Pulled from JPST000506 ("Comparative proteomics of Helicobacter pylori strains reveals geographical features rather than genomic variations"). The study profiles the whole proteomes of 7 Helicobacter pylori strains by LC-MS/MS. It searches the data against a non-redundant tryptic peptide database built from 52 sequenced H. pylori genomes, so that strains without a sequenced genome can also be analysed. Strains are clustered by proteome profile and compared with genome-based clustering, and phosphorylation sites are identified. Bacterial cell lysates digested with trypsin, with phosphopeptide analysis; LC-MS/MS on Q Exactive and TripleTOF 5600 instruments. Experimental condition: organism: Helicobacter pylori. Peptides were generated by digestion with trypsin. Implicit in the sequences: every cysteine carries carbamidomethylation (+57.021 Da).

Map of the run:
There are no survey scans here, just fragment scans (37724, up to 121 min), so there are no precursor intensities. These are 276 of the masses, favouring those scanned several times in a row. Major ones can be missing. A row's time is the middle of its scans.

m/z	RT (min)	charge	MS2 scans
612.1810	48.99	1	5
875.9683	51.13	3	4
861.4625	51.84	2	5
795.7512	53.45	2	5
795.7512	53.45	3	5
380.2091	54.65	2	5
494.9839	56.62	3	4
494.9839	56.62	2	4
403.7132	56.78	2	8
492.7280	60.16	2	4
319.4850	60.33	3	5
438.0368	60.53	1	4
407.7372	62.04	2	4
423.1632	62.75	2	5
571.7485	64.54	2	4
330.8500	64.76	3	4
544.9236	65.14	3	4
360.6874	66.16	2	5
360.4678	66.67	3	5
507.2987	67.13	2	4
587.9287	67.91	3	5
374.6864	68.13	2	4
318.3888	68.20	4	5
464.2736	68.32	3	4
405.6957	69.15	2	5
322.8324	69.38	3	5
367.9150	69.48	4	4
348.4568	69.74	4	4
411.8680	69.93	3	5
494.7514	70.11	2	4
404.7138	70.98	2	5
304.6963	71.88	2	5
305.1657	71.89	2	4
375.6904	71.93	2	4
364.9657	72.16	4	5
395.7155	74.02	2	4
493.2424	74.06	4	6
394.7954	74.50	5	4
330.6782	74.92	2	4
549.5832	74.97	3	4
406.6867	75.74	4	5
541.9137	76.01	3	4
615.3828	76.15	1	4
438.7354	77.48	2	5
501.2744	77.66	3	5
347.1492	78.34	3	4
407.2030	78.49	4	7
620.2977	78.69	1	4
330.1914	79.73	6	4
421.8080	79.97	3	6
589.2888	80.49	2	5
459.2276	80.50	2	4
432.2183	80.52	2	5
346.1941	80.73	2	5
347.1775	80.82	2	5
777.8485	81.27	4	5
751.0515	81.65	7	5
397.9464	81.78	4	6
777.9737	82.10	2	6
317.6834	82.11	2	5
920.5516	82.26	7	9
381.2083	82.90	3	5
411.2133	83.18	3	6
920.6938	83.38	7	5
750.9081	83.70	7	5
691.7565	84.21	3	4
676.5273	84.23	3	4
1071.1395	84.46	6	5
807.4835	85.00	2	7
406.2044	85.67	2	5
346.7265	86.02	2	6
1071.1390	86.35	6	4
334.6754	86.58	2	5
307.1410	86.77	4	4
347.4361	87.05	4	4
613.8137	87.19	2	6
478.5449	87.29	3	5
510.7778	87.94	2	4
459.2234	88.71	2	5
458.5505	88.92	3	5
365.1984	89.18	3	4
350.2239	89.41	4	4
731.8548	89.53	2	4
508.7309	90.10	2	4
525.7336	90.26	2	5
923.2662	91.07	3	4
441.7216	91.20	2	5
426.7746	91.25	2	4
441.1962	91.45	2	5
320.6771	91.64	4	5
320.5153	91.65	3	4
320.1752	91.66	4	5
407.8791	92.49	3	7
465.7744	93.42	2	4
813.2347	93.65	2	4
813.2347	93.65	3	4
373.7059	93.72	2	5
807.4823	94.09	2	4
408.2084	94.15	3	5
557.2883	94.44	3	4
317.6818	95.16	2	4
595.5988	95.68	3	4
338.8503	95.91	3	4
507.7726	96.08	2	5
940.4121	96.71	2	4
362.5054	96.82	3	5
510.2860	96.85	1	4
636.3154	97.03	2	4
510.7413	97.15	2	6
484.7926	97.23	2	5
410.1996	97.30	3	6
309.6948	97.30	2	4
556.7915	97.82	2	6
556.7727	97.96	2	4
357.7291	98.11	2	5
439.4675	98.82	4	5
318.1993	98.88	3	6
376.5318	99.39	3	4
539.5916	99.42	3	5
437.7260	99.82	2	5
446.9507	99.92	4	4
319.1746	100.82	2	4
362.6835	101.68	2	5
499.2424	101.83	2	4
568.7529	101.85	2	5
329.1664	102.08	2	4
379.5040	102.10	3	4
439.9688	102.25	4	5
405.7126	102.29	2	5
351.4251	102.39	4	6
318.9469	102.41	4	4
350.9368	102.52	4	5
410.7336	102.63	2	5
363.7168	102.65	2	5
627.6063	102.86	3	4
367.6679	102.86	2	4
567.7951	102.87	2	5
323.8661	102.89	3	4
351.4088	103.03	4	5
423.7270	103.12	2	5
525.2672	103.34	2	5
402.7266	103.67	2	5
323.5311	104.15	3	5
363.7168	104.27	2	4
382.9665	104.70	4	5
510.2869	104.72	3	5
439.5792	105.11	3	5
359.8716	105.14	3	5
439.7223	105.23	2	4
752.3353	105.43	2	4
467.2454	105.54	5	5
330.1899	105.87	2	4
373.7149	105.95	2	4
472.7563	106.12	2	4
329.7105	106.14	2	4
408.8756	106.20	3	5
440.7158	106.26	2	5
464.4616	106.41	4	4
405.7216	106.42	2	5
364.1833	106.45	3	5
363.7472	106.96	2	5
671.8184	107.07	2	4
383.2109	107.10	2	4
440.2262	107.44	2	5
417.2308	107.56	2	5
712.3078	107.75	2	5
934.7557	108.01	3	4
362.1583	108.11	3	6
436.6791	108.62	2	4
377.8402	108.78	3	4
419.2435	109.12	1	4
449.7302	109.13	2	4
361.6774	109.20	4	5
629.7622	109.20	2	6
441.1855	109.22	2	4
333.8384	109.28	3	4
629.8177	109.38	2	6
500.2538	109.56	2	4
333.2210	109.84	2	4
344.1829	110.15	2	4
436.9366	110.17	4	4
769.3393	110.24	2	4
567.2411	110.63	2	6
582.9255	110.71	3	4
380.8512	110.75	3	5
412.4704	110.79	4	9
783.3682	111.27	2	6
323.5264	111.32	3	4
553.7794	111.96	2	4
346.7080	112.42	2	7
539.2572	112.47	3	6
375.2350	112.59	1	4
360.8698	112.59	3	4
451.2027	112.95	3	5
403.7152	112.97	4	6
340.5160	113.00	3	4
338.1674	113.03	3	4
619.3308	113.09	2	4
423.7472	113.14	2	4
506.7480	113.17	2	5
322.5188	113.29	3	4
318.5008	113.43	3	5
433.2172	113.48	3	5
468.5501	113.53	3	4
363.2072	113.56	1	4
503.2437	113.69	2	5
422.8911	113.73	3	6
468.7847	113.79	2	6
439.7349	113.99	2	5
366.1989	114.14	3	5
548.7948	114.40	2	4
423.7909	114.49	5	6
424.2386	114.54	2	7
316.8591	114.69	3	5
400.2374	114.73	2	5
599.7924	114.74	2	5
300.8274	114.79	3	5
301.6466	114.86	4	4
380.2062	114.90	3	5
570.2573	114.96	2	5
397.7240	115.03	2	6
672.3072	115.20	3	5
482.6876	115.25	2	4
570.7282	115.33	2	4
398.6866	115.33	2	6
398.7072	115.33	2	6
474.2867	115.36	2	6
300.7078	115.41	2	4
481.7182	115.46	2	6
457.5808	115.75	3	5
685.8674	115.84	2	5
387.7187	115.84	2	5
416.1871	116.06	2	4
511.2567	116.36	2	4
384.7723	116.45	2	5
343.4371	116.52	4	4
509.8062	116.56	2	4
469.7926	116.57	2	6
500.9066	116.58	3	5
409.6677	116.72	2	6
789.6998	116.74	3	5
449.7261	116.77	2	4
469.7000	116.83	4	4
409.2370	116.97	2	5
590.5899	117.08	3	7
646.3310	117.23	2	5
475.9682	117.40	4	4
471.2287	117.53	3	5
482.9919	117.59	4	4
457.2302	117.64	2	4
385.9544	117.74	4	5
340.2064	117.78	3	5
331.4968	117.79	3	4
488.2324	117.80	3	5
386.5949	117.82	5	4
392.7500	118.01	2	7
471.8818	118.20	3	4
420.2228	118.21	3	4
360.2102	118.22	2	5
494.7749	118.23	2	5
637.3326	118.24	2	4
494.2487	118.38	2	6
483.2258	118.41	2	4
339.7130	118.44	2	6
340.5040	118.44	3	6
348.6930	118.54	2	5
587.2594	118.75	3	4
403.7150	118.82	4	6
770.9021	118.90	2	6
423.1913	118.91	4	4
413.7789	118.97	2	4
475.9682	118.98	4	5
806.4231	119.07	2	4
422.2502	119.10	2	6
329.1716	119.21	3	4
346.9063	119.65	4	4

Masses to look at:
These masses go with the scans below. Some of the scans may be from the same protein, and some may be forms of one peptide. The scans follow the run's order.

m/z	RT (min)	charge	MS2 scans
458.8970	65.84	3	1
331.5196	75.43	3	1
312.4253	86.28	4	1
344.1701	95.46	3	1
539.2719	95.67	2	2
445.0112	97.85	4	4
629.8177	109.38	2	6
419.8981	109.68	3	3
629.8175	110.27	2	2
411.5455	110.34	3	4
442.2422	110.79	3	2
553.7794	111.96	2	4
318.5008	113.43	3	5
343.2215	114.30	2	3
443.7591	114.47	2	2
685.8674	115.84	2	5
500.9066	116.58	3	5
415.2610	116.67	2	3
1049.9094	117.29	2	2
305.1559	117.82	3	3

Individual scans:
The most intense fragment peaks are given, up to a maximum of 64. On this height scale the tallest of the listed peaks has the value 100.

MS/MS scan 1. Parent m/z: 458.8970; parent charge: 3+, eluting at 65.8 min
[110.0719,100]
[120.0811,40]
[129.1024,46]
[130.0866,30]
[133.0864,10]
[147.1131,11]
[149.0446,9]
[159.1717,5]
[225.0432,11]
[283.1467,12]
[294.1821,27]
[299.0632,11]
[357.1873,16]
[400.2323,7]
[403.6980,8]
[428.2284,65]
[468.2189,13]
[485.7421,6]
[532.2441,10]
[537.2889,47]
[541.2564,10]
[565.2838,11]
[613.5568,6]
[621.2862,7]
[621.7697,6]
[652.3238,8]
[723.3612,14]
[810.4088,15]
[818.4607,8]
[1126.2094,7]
ID: RAEAHSATEQFK (0.75)
Labelled peaks: 110.07 -> imm. H; 428.23 -> b4; 537.29 -> a5; 129.10 -> y1-H2O; 120.08 -> imm. F; 130.09 -> y1-NH3; 294.18 -> y2; 357.19 -> b3; 810.41 -> y7; 723.36 -> b7; 468.22 -> b9-H2O++; 283.15 -> b5++; 147.11 -> y1; 565.28 -> b5; 532.24 -> b10-H2O++; 541.26 -> b10++; 652.32 -> b6; 403.70 -> b8-H2O++; 400.23 -> a4

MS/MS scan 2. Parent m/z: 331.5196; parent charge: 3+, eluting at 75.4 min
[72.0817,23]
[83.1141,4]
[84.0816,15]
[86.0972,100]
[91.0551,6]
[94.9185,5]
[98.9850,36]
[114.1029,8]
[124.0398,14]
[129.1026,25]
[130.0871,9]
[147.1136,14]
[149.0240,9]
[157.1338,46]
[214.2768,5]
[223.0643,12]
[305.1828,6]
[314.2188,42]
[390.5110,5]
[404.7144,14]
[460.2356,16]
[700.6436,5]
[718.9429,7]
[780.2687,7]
ID: none found

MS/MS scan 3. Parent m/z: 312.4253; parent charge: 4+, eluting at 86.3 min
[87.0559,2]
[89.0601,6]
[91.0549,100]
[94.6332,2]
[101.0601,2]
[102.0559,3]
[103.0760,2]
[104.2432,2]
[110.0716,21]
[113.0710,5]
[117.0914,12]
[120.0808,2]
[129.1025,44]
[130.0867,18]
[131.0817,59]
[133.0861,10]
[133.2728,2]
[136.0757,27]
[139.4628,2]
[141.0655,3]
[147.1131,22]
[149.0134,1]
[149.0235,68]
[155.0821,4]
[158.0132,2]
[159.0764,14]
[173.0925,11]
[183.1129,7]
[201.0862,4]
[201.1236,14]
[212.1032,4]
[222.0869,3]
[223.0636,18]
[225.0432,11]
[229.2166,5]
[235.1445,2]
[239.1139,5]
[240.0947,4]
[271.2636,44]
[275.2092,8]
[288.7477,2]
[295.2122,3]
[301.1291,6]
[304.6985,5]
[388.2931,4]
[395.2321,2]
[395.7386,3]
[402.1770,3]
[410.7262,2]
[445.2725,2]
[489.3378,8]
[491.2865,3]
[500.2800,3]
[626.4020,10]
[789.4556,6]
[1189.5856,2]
ID: ASAEVYHTLKK (0.99)
Labelled peaks: 131.08 -> a2; 129.10 -> y1-H2O; 136.08 -> imm. Y; 147.11 -> y1; 110.07 -> imm. H; 130.09 -> y1-NH3; 159.08 -> b2; 626.40 -> y5; 489.34 -> y4; 275.21 -> y2; 789.46 -> y6; 304.70 -> y5-H2O++; 212.10 -> b3-H2O; 388.29 -> y3; 500.28 -> y8-H2O++; 141.07 -> b2-H2O; 102.06 -> imm. E; 402.18 -> int(YHT); 395.23 -> y6++

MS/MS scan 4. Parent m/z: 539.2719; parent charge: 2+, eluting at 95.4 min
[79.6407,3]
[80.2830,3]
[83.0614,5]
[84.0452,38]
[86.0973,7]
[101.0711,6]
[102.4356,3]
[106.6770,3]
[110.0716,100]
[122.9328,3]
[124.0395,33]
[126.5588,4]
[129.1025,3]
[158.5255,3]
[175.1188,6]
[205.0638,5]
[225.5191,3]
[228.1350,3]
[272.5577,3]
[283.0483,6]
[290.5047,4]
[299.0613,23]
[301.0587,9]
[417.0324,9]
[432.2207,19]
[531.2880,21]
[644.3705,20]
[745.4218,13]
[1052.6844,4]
ID: GM[+15.9949]QTIVQER (0.99)
Labelled peaks: 84.05 -> imm. E-H2O; 531.29 -> y4; 644.37 -> y5; 432.22 -> y3; 745.42 -> y6; 86.10 -> imm. L/I; 175.12 -> y1; 101.07 -> imm. Q; 205.06 -> b2

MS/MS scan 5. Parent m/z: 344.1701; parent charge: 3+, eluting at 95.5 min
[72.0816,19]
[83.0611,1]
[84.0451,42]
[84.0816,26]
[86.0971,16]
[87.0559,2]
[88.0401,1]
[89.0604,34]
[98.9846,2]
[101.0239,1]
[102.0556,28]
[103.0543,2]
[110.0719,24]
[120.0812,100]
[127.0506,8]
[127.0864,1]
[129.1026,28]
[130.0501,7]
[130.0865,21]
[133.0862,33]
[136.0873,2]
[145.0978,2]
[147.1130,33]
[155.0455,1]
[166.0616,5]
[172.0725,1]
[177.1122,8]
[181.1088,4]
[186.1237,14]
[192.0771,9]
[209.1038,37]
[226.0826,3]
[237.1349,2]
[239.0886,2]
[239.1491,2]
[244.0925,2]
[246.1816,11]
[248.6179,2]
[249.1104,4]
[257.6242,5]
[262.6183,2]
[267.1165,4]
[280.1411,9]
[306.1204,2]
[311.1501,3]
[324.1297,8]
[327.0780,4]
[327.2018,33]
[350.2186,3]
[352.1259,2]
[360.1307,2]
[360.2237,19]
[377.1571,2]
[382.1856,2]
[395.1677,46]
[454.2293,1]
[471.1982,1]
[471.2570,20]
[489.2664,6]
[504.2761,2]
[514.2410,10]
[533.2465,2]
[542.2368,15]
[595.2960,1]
ID: AHADFENVK (0.99)
Labelled peaks: 120.08 -> imm. F; 395.17 -> b4; 84.05 -> imm. E-H2O; 209.10 -> b2; 147.11 -> y1; 102.06 -> imm. E; 129.10 -> y1-H2O; 84.08 -> imm. K-NH3; 110.07 -> imm. H; 130.09 -> y1-NH3; 471.26 -> y4-H2O; 72.08 -> imm. V; 360.22 -> y3; 542.24 -> b5; 246.18 -> y2; 514.24 -> a5; 280.14 -> b3; 324.13 -> int(HAD); 489.27 -> y4; 181.11 -> a2; 226.08 -> int(EN-H2O); 262.62 -> b5-H2O++; 87.06 -> imm. N; 377.16 -> b4-H2O; 244.09 -> int(EN); 471.20 -> int(HADF); 88.04 -> imm. D

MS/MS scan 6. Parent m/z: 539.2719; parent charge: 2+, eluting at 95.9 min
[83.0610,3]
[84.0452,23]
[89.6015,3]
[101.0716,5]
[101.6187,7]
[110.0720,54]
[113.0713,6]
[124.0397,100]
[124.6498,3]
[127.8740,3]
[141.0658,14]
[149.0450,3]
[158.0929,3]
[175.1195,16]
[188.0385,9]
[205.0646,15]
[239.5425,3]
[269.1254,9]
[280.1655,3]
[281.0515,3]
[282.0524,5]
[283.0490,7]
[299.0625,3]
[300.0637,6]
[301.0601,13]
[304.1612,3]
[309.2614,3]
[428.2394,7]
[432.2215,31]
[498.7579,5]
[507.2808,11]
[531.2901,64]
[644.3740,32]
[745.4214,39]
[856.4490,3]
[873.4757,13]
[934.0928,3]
The same precursor as scan 4. Shared peaks include scan 4's b2, y1, y3, y4, y5 and y6.
ID: GM[+15.9949]QTIVQER (0.99)
Labelled peaks: 531.29 -> y4; 745.42 -> y6; 644.37 -> y5; 432.22 -> y3; 84.05 -> imm. E-H2O; 175.12 -> y1; 205.06 -> b2; 141.07 -> b2-CH4SO; 873.48 -> y7; 269.13 -> b3-CH4SO; 428.24 -> y7-H2O++; 101.07 -> imm. Q; 304.16 -> y2; 856.45 -> y7-NH3; 158.09 -> y1-NH3

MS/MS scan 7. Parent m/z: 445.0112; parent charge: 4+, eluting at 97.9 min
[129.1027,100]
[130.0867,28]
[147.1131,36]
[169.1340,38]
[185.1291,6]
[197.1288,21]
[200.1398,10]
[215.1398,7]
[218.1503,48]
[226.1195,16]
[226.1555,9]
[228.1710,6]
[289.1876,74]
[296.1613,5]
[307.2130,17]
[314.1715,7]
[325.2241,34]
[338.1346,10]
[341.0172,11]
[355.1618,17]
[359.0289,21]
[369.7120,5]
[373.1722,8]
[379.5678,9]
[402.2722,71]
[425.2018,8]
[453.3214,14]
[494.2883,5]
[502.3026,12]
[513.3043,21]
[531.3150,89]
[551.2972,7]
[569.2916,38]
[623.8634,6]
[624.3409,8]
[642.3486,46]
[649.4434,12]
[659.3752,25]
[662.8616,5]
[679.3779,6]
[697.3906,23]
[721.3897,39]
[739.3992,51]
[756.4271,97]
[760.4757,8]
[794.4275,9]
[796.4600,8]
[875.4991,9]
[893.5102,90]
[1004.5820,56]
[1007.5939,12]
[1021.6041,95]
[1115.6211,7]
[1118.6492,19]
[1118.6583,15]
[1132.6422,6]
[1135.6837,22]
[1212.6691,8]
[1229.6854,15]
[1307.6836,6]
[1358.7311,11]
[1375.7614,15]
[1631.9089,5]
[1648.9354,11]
ID: KPVKPVKEDPQELAAK (0.99)
Labelled peaks: 129.10 -> y1-H2O; 756.43 -> y7; 1021.60 -> b9; 531.32 -> y5; 289.19 -> y3; 402.27 -> y4; 1004.58 -> b9-NH3; 739.40 -> y7-NH3; 218.15 -> y2; 642.35 -> y6-NH3; 169.13 -> int(PV-CO); 569.29 -> int(PVKED); 147.11 -> y1; 325.22 -> b3; 130.09 -> y1-NH3; 659.38 -> y6; 513.30 -> y5-H2O; 197.13 -> int(PV); 355.16 -> int(PQE); 307.21 -> b3-H2O; 226.12 -> int(PQ); 1375.76 -> b12; 1118.66 -> b10; 1229.69 -> b11-NH3; 453.32 -> b4; 502.30 -> b9-H2O++; 649.44 -> b6; 1358.73 -> b12-NH3; 1648.94 -> y15; 200.14 -> y2-H2O; 226.16 -> b2; 373.17 -> int(KED); 314.17 -> int(ELA); 185.13 -> int(LA); 1307.68 -> y12-NH3; 623.86 -> b11++; 679.38 -> b12-H2O++; 228.17 -> int(VK); 296.16 -> int(ELA-H2O); 1631.91 -> y15-NH3; 662.86 -> y12++; 369.71 -> y7-H2O++

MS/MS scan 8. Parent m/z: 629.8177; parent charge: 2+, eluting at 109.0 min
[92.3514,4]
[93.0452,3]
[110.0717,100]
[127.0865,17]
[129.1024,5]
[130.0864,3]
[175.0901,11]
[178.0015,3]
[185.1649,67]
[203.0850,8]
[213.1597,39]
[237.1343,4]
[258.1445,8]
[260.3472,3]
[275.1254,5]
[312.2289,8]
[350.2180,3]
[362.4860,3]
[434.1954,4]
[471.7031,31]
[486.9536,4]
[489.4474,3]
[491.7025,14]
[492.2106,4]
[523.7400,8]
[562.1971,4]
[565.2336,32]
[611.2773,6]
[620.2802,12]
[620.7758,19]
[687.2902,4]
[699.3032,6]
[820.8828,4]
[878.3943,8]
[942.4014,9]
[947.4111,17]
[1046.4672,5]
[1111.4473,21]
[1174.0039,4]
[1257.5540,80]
ID: VIVIM[+15.9949]EHCNK (0.90)
Labelled peaks: 110.07 -> imm. H; 185.16 -> a2; 213.16 -> b2; 947.41 -> y7; 312.23 -> b3; 523.74 -> y8++; 1046.47 -> y8; 129.10 -> y1-H2O; 687.29 -> y5; 130.09 -> y1-NH3

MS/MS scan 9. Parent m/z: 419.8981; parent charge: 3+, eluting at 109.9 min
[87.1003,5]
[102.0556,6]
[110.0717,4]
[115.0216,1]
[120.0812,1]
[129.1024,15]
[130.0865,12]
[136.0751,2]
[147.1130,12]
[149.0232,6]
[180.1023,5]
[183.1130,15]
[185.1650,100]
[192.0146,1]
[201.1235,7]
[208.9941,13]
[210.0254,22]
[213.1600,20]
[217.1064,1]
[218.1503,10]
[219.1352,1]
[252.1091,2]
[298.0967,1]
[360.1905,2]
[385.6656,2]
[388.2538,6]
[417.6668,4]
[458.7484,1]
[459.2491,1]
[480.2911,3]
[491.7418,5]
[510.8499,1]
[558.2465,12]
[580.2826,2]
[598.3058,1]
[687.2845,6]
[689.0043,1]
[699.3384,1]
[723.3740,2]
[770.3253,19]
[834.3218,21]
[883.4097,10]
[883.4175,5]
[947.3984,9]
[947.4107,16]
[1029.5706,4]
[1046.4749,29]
ID: EVLRENEGIAK (0.90)
Labelled peaks: 129.10 -> y1-H2O; 147.11 -> y1; 130.09 -> y1-NH3; 218.15 -> y2; 201.12 -> a2; 102.06 -> a1; 388.25 -> y4; 1029.57 -> y9; 480.29 -> b4-H2O; 723.37 -> b6-H2O; 459.25 -> y8++ 13C; 458.75 -> y8++

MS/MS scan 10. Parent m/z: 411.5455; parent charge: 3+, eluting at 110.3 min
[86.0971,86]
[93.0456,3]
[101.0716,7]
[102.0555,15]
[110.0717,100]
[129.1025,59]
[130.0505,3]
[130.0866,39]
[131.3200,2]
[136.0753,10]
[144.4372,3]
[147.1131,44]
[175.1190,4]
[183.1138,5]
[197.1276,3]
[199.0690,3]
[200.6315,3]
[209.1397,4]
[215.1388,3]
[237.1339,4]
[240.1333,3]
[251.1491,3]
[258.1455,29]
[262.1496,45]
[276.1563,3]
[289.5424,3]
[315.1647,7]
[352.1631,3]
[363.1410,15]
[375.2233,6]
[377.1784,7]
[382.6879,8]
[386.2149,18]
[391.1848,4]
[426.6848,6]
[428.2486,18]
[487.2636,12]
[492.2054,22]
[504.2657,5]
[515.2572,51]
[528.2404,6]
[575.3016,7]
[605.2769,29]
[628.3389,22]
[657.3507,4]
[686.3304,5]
ID: RTQELLDDSR (0.99)
Labelled peaks: 86.10 -> imm. L/I; 515.26 -> b4; 262.15 -> y2; 492.21 -> y4; 628.34 -> b5; 386.21 -> b3; 102.06 -> imm. E; 487.26 -> a4; 101.07 -> imm. Q; 377.18 -> y3; 175.12 -> y1

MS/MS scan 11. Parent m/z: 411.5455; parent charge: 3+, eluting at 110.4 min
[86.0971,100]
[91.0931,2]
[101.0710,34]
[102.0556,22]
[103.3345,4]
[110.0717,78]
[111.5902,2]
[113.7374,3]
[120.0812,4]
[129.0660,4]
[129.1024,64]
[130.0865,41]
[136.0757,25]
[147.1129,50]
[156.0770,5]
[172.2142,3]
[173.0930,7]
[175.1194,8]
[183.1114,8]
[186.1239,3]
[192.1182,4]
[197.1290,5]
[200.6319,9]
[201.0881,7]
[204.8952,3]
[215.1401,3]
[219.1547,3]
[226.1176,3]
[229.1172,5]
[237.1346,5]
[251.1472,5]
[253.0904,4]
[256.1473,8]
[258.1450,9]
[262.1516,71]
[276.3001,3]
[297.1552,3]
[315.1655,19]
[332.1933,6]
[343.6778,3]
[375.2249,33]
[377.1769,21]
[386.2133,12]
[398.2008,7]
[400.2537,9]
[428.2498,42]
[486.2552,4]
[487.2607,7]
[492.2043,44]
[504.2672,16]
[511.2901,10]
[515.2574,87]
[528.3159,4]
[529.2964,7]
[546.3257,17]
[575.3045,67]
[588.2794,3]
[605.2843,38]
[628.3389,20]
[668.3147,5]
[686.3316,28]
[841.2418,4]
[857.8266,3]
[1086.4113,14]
The same precursor as scan 10 and at about the same time. Recurring here: that scan's b3, b4, b5, y1, y2, y3 and y4.
ID: RTQELLDDSR (0.99)
Labelled peaks: 86.10 -> imm. L/I; 515.26 -> b4; 262.15 -> y2; 492.20 -> y4; 605.28 -> y5; 101.07 -> imm. Q; 102.06 -> imm. E; 377.18 -> y3; 628.34 -> b5; 386.21 -> b3; 175.12 -> y1; 487.26 -> a4

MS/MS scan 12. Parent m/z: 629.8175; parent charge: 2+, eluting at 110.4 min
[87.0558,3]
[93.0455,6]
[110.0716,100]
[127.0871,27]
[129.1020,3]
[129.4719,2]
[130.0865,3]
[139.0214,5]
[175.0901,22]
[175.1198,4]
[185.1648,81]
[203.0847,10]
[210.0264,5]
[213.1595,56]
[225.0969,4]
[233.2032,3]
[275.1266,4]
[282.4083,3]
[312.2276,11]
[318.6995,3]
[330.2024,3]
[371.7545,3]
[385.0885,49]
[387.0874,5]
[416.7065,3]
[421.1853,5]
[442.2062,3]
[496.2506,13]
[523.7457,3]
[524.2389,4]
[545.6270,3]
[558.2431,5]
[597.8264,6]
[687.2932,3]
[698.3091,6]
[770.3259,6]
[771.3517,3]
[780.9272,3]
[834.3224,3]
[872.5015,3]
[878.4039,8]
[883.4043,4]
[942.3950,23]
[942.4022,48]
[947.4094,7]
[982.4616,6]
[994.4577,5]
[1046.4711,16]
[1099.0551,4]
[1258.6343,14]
Same precursor as scan 8. Shared peaks include that scan's b2, b3, y5, y7, y8 and y8++.
ID: VIVIM[+15.9949]EHCNK (0.99)
Labelled peaks: 110.07 -> imm. H; 185.16 -> a2; 213.16 -> b2; 1046.47 -> y8; 1258.63 -> p; 312.23 -> b3; 947.41 -> y7; 770.33 -> y6-CH4SO; 558.24 -> y4; 421.19 -> y3; 883.40 -> y7-CH4SO; 687.29 -> y5; 834.32 -> y6; 87.06 -> imm. N; 523.75 -> y8++; 129.10 -> y1-H2O; 130.09 -> y1-NH3

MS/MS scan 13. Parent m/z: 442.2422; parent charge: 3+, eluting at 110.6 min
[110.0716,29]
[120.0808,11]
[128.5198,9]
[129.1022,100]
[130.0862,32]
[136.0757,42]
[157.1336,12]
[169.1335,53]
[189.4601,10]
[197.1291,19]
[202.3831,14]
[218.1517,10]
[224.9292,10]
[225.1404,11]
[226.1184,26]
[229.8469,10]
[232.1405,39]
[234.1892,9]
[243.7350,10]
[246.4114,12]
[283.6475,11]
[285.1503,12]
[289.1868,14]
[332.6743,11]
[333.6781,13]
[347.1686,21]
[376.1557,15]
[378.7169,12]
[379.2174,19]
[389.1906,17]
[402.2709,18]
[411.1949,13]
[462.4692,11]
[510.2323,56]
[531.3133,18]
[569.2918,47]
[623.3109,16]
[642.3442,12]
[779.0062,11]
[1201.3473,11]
Compared with scan 7, the neutral mass is about 452.31 Da lighter. The peaks in common include that scan's y2, y3, y4 and y5. Shifted by that mass: that scan's b6 to 197.13 (b2 here), b9 to 569.29 (b5 here).
ID: PVKEDPQELAAK (0.99)
Labelled peaks: 129.10 -> y1-H2O; 169.13 -> a2; 569.29 -> b5; 130.09 -> y1-NH3; 197.13 -> b2; 402.27 -> y4; 531.31 -> y5; 389.19 -> b7-NH3++; 289.19 -> y3; 333.68 -> b6++; 378.72 -> y7++; 642.34 -> y6-NH3; 285.15 -> b5++; 218.15 -> y2

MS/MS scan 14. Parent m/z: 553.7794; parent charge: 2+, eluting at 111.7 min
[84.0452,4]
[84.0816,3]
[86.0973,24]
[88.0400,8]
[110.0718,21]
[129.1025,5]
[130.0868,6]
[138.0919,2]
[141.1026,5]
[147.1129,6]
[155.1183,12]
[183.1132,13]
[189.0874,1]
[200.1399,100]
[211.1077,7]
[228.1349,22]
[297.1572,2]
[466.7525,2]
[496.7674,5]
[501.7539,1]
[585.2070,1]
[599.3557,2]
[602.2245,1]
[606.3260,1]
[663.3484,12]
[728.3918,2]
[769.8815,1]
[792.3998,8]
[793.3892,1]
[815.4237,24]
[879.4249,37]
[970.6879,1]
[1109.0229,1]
ID: NLSEGM[+15.9949]QALK (0.99)
Labelled peaks: 200.14 -> a2; 879.42 -> y8; 815.42 -> y8-CH4SO; 86.10 -> imm. L/I; 228.13 -> b2; 663.35 -> y6; 792.40 -> y7; 211.11 -> b2-NH3; 147.11 -> y1; 130.09 -> y1-NH3; 129.10 -> y1-H2O; 84.05 -> imm. E-H2O; 84.08 -> imm. K-NH3; 728.39 -> y7-CH4SO; 599.36 -> y6-CH4SO; 297.16 -> b3-H2O; 606.33 -> y5

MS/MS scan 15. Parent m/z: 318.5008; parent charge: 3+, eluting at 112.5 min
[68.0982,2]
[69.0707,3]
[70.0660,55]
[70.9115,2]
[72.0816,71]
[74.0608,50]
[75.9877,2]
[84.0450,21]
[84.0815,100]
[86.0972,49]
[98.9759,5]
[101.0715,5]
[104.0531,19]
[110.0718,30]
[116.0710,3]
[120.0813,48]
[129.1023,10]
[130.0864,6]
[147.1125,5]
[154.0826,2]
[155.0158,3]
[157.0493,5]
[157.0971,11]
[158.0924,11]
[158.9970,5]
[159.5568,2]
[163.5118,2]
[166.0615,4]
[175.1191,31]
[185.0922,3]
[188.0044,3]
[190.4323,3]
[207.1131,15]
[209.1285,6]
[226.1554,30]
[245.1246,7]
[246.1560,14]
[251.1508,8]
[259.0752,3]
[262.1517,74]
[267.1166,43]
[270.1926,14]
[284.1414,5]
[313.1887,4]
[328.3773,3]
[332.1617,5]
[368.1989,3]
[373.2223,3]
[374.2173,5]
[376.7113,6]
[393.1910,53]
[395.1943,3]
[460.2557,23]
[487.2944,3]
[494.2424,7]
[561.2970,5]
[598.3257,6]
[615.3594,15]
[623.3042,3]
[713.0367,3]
ID: KPSFTMSR (0.99)
Labelled peaks: 84.08 -> imm. K-NH3; 262.15 -> y2; 70.07 -> imm. P; 393.19 -> y3; 74.06 -> imm. T; 120.08 -> imm. F; 175.12 -> y1; 226.16 -> b2; 460.26 -> b4; 104.05 -> imm. M; 157.10 -> b3++; 158.09 -> y1-NH3; 245.12 -> y2-NH3; 494.24 -> y4; 209.13 -> b2-NH3; 332.16 -> int(PSF); 561.30 -> b5; 313.19 -> b3; 185.09 -> int(PS); 623.30 -> y5-H2O

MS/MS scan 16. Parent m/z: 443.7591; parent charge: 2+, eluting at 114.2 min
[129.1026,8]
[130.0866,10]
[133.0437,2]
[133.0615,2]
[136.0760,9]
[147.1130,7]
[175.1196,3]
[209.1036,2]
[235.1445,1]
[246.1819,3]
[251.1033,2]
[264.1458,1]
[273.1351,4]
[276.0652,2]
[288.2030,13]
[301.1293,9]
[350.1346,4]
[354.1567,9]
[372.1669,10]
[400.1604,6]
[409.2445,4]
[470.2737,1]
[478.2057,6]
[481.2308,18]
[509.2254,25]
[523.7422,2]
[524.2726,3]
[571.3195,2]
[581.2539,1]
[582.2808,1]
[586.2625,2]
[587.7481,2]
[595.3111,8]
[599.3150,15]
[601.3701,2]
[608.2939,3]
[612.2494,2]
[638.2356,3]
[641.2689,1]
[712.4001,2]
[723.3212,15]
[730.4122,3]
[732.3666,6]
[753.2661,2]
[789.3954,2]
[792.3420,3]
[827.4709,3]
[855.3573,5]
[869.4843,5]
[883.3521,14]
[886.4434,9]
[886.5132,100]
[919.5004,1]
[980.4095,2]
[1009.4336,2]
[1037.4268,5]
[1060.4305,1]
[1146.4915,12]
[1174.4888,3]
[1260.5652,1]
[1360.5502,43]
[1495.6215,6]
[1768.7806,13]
ID: REALELR (0.90)
Labelled peaks: 886.51 -> p; 599.32 -> b5; 288.20 -> y2; 175.12 -> y1; 730.41 -> y6; 571.32 -> a5; 601.37 -> y5; 712.40 -> b6; 470.27 -> b4

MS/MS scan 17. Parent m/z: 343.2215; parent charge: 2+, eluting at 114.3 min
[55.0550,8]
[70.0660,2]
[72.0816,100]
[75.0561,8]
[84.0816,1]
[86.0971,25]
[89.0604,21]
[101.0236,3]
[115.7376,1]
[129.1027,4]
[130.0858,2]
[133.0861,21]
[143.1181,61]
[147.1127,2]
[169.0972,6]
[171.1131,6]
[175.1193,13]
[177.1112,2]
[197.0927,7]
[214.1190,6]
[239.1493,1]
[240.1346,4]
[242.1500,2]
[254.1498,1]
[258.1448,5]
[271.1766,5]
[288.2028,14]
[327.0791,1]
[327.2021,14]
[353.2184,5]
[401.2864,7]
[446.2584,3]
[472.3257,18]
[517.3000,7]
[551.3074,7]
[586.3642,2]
ID: GIGGILR (0.30)
Labelled peaks: 143.12 -> a2; 86.10 -> imm. L/I; 288.20 -> y2; 175.12 -> y1; 401.29 -> y3; 171.11 -> b2; 271.18 -> y2-NH3

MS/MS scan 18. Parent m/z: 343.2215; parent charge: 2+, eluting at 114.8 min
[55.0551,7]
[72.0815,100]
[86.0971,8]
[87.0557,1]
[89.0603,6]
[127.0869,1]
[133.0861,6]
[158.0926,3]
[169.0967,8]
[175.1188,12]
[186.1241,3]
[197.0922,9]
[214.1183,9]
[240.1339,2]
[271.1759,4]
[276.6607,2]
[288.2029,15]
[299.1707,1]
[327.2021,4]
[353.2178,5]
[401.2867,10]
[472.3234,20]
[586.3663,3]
ID: GIGGILR (0.50)
Labelled peaks: 288.20 -> y2; 175.12 -> y1; 401.29 -> y3; 86.10 -> imm. L/I; 271.18 -> y2-NH3; 158.09 -> y1-NH3

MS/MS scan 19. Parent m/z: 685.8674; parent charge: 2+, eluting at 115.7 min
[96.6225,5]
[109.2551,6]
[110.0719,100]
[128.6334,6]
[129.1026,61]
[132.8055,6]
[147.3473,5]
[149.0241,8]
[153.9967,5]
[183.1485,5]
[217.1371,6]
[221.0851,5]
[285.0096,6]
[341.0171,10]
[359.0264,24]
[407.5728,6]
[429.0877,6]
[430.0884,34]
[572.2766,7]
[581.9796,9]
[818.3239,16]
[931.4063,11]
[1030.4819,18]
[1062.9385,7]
ID: KVIVIMEHCNK (0.90)
Labelled peaks: 110.07 -> imm. H; 129.10 -> y1-H2O; 1030.48 -> y8; 818.32 -> y6; 931.41 -> y7; 572.28 -> y9++

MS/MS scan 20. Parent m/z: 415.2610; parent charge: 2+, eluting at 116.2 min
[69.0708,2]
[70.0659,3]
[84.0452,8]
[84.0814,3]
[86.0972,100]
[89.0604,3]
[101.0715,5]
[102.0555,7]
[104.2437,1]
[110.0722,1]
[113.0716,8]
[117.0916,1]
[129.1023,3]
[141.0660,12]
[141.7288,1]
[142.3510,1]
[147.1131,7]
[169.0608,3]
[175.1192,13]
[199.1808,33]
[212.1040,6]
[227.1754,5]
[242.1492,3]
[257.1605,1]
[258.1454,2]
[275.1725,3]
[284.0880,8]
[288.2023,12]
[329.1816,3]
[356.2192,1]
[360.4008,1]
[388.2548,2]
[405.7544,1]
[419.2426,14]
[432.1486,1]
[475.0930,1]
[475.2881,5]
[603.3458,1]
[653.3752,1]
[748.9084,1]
ID: ILQSLQK (0.75) / ILQSIQK (0.10)
Mass alone cannot separate the I and L versions.
Labelled peaks under the best match: 86.10 -> imm. L/I; 199.18 -> a2; 84.05 -> imm. Q-NH3; 147.11 -> y1; 101.07 -> imm. Q; 475.29 -> y4; 227.18 -> b2; 242.15 -> int(LQ); 275.17 -> y2; 329.18 -> int(LQS); 129.10 -> y1-H2O; 84.08 -> imm. K-NH3; 258.15 -> y2-NH3; 388.25 -> y3; 257.16 -> y2-H2O; 603.35 -> y5

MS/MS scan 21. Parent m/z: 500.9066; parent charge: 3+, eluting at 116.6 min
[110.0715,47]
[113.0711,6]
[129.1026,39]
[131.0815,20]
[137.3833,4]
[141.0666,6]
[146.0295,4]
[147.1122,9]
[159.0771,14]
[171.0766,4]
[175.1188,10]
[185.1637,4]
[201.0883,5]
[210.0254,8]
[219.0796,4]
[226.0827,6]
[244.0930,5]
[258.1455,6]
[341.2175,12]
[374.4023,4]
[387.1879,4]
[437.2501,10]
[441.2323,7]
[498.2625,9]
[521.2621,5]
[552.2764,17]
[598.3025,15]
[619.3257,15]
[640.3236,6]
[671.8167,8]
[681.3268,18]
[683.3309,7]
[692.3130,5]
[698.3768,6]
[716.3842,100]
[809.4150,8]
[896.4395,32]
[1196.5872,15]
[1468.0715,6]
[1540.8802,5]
ID: ASM[+15.9949]AEVSKEDYVR (0.99)
Labelled peaks: 896.44 -> y7; 131.08 -> a2; 681.33 -> y5; 552.28 -> y4; 598.30 -> y10++; 159.08 -> b2; 437.25 -> y3; 175.12 -> y1; 498.26 -> y8++; 809.42 -> y6; 671.82 -> y11++; 141.07 -> b2-H2O; 387.19 -> int(AEVS)

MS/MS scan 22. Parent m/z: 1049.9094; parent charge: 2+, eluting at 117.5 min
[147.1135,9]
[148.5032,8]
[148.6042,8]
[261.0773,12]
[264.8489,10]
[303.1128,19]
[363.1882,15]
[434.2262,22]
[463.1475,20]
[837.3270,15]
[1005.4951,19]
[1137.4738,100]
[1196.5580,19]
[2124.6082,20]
ID: ACACNEQQGEEMQEASEK (0.90)
Labelled peaks: 1137.47 -> y10; 434.23 -> y4; 463.15 -> b4; 303.11 -> b3; 363.19 -> y3; 147.11 -> y1

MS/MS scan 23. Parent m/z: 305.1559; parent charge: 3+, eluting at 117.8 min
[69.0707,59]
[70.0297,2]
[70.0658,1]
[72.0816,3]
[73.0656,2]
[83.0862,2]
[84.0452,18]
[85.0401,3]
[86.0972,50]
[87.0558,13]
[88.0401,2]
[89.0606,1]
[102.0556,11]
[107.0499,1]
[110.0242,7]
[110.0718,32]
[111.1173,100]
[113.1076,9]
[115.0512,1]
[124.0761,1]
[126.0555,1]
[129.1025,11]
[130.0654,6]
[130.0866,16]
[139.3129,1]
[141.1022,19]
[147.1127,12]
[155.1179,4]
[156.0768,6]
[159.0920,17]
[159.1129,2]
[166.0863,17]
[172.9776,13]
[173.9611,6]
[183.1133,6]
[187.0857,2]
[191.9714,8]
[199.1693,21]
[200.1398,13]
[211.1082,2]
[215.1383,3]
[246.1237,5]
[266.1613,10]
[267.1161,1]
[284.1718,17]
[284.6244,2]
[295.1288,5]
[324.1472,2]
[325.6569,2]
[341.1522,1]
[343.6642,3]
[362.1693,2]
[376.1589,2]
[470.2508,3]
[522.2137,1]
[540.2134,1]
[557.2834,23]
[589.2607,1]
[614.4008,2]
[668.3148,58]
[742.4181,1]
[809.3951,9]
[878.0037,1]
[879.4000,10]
ID: NLESWHK (0.95)
Labelled peaks: 668.31 -> y5-H2O; 86.10 -> imm. L/I; 110.07 -> imm. H; 557.28 -> y4; 84.05 -> imm. E-H2O; 284.17 -> y2; 159.09 -> imm. W; 130.09 -> y1-NH3; 87.06 -> a1; 200.14 -> a2; 147.11 -> y1; 102.06 -> imm. E; 129.10 -> y1-H2O; 266.16 -> y2-H2O; 343.66 -> y5++; 470.25 -> y3; 211.11 -> b2-NH3

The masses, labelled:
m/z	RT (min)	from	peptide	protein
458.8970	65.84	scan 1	RAEAHSATEQFK (uncertain)	-
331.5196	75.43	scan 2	no label	-
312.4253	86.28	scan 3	ASAEVYHTLKK	eno
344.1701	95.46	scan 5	AHADFENVK	grpE
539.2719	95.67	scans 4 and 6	GM[+15.9949]QTIVQER	a variant or close relative of Arginase (A0A6F8E8G8)
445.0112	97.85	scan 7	KPVKPVKEDPQELAAK	Carboxyl-terminal protease (A0A6F8E842)
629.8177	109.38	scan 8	VIVIM[+15.9949]EHCNK	scoB
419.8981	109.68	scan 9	EVLRENEGIAK	secD
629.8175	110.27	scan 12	VIVIM[+15.9949]EHCNK	scoB
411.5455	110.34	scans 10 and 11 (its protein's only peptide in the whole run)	RTQELLDDSR	a variant or close relative of Probable L-asparaginase (A0A438PV41) (rests on one peptide)
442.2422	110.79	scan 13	PVKEDPQELAAK	Carboxyl-terminal protease (A0A6F8E842)
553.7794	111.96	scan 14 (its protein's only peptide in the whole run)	NLSEGM[+15.9949]QALK	Lactate utilization protein C (A0A7K1P293) (rests on one peptide)
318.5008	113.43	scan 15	KPSFTMSR	Arginase (A0A6F8E8G8)
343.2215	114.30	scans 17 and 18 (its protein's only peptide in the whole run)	GIGGILR (uncertain)	Putative (Q9ZLJ2), if the peptide is right (rests on one peptide)
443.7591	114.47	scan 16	REALELR	eno
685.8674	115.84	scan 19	KVIVIMEHCNK	scoB
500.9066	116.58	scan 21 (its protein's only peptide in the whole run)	ASM[+15.9949]AEVSKEDYVR	dppB (rests on one peptide)
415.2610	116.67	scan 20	ILQSLQK (uncertain)	gdhA, if the peptide is right
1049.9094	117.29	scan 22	ACACNEQQGEEMQEASEK	a variant or close relative of grpE
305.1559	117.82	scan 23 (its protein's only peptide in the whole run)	NLESWHK	a variant or close relative of surE (rests on one peptide)

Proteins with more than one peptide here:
- Scans 3 and 16: 2 peptides of Enolase (eno, P48285). These scans cover residues 46-52 and 181-191 of its 426 residues.
- Scans 4, 6 and 15: 2 peptides of Arginase (A0A6F8E8G8) or of its close relatives.
- Scans 5 and 22: 2 peptides of Protein GrpE (grpE, A0A238GTK1) or of its close relatives.
- Scans 7 and 13: 2 peptides of Carboxyl-terminal protease (A0A6F8E842). These scans cover residues 27-42 of its 454 residues.
- Scans 8, 12 and 19: 2 peptides of Succinyl-CoA:3-ketoacid coenzyme A transferase subunit B (scoB, P56007). These scans cover residues 134-144 of its 207 residues.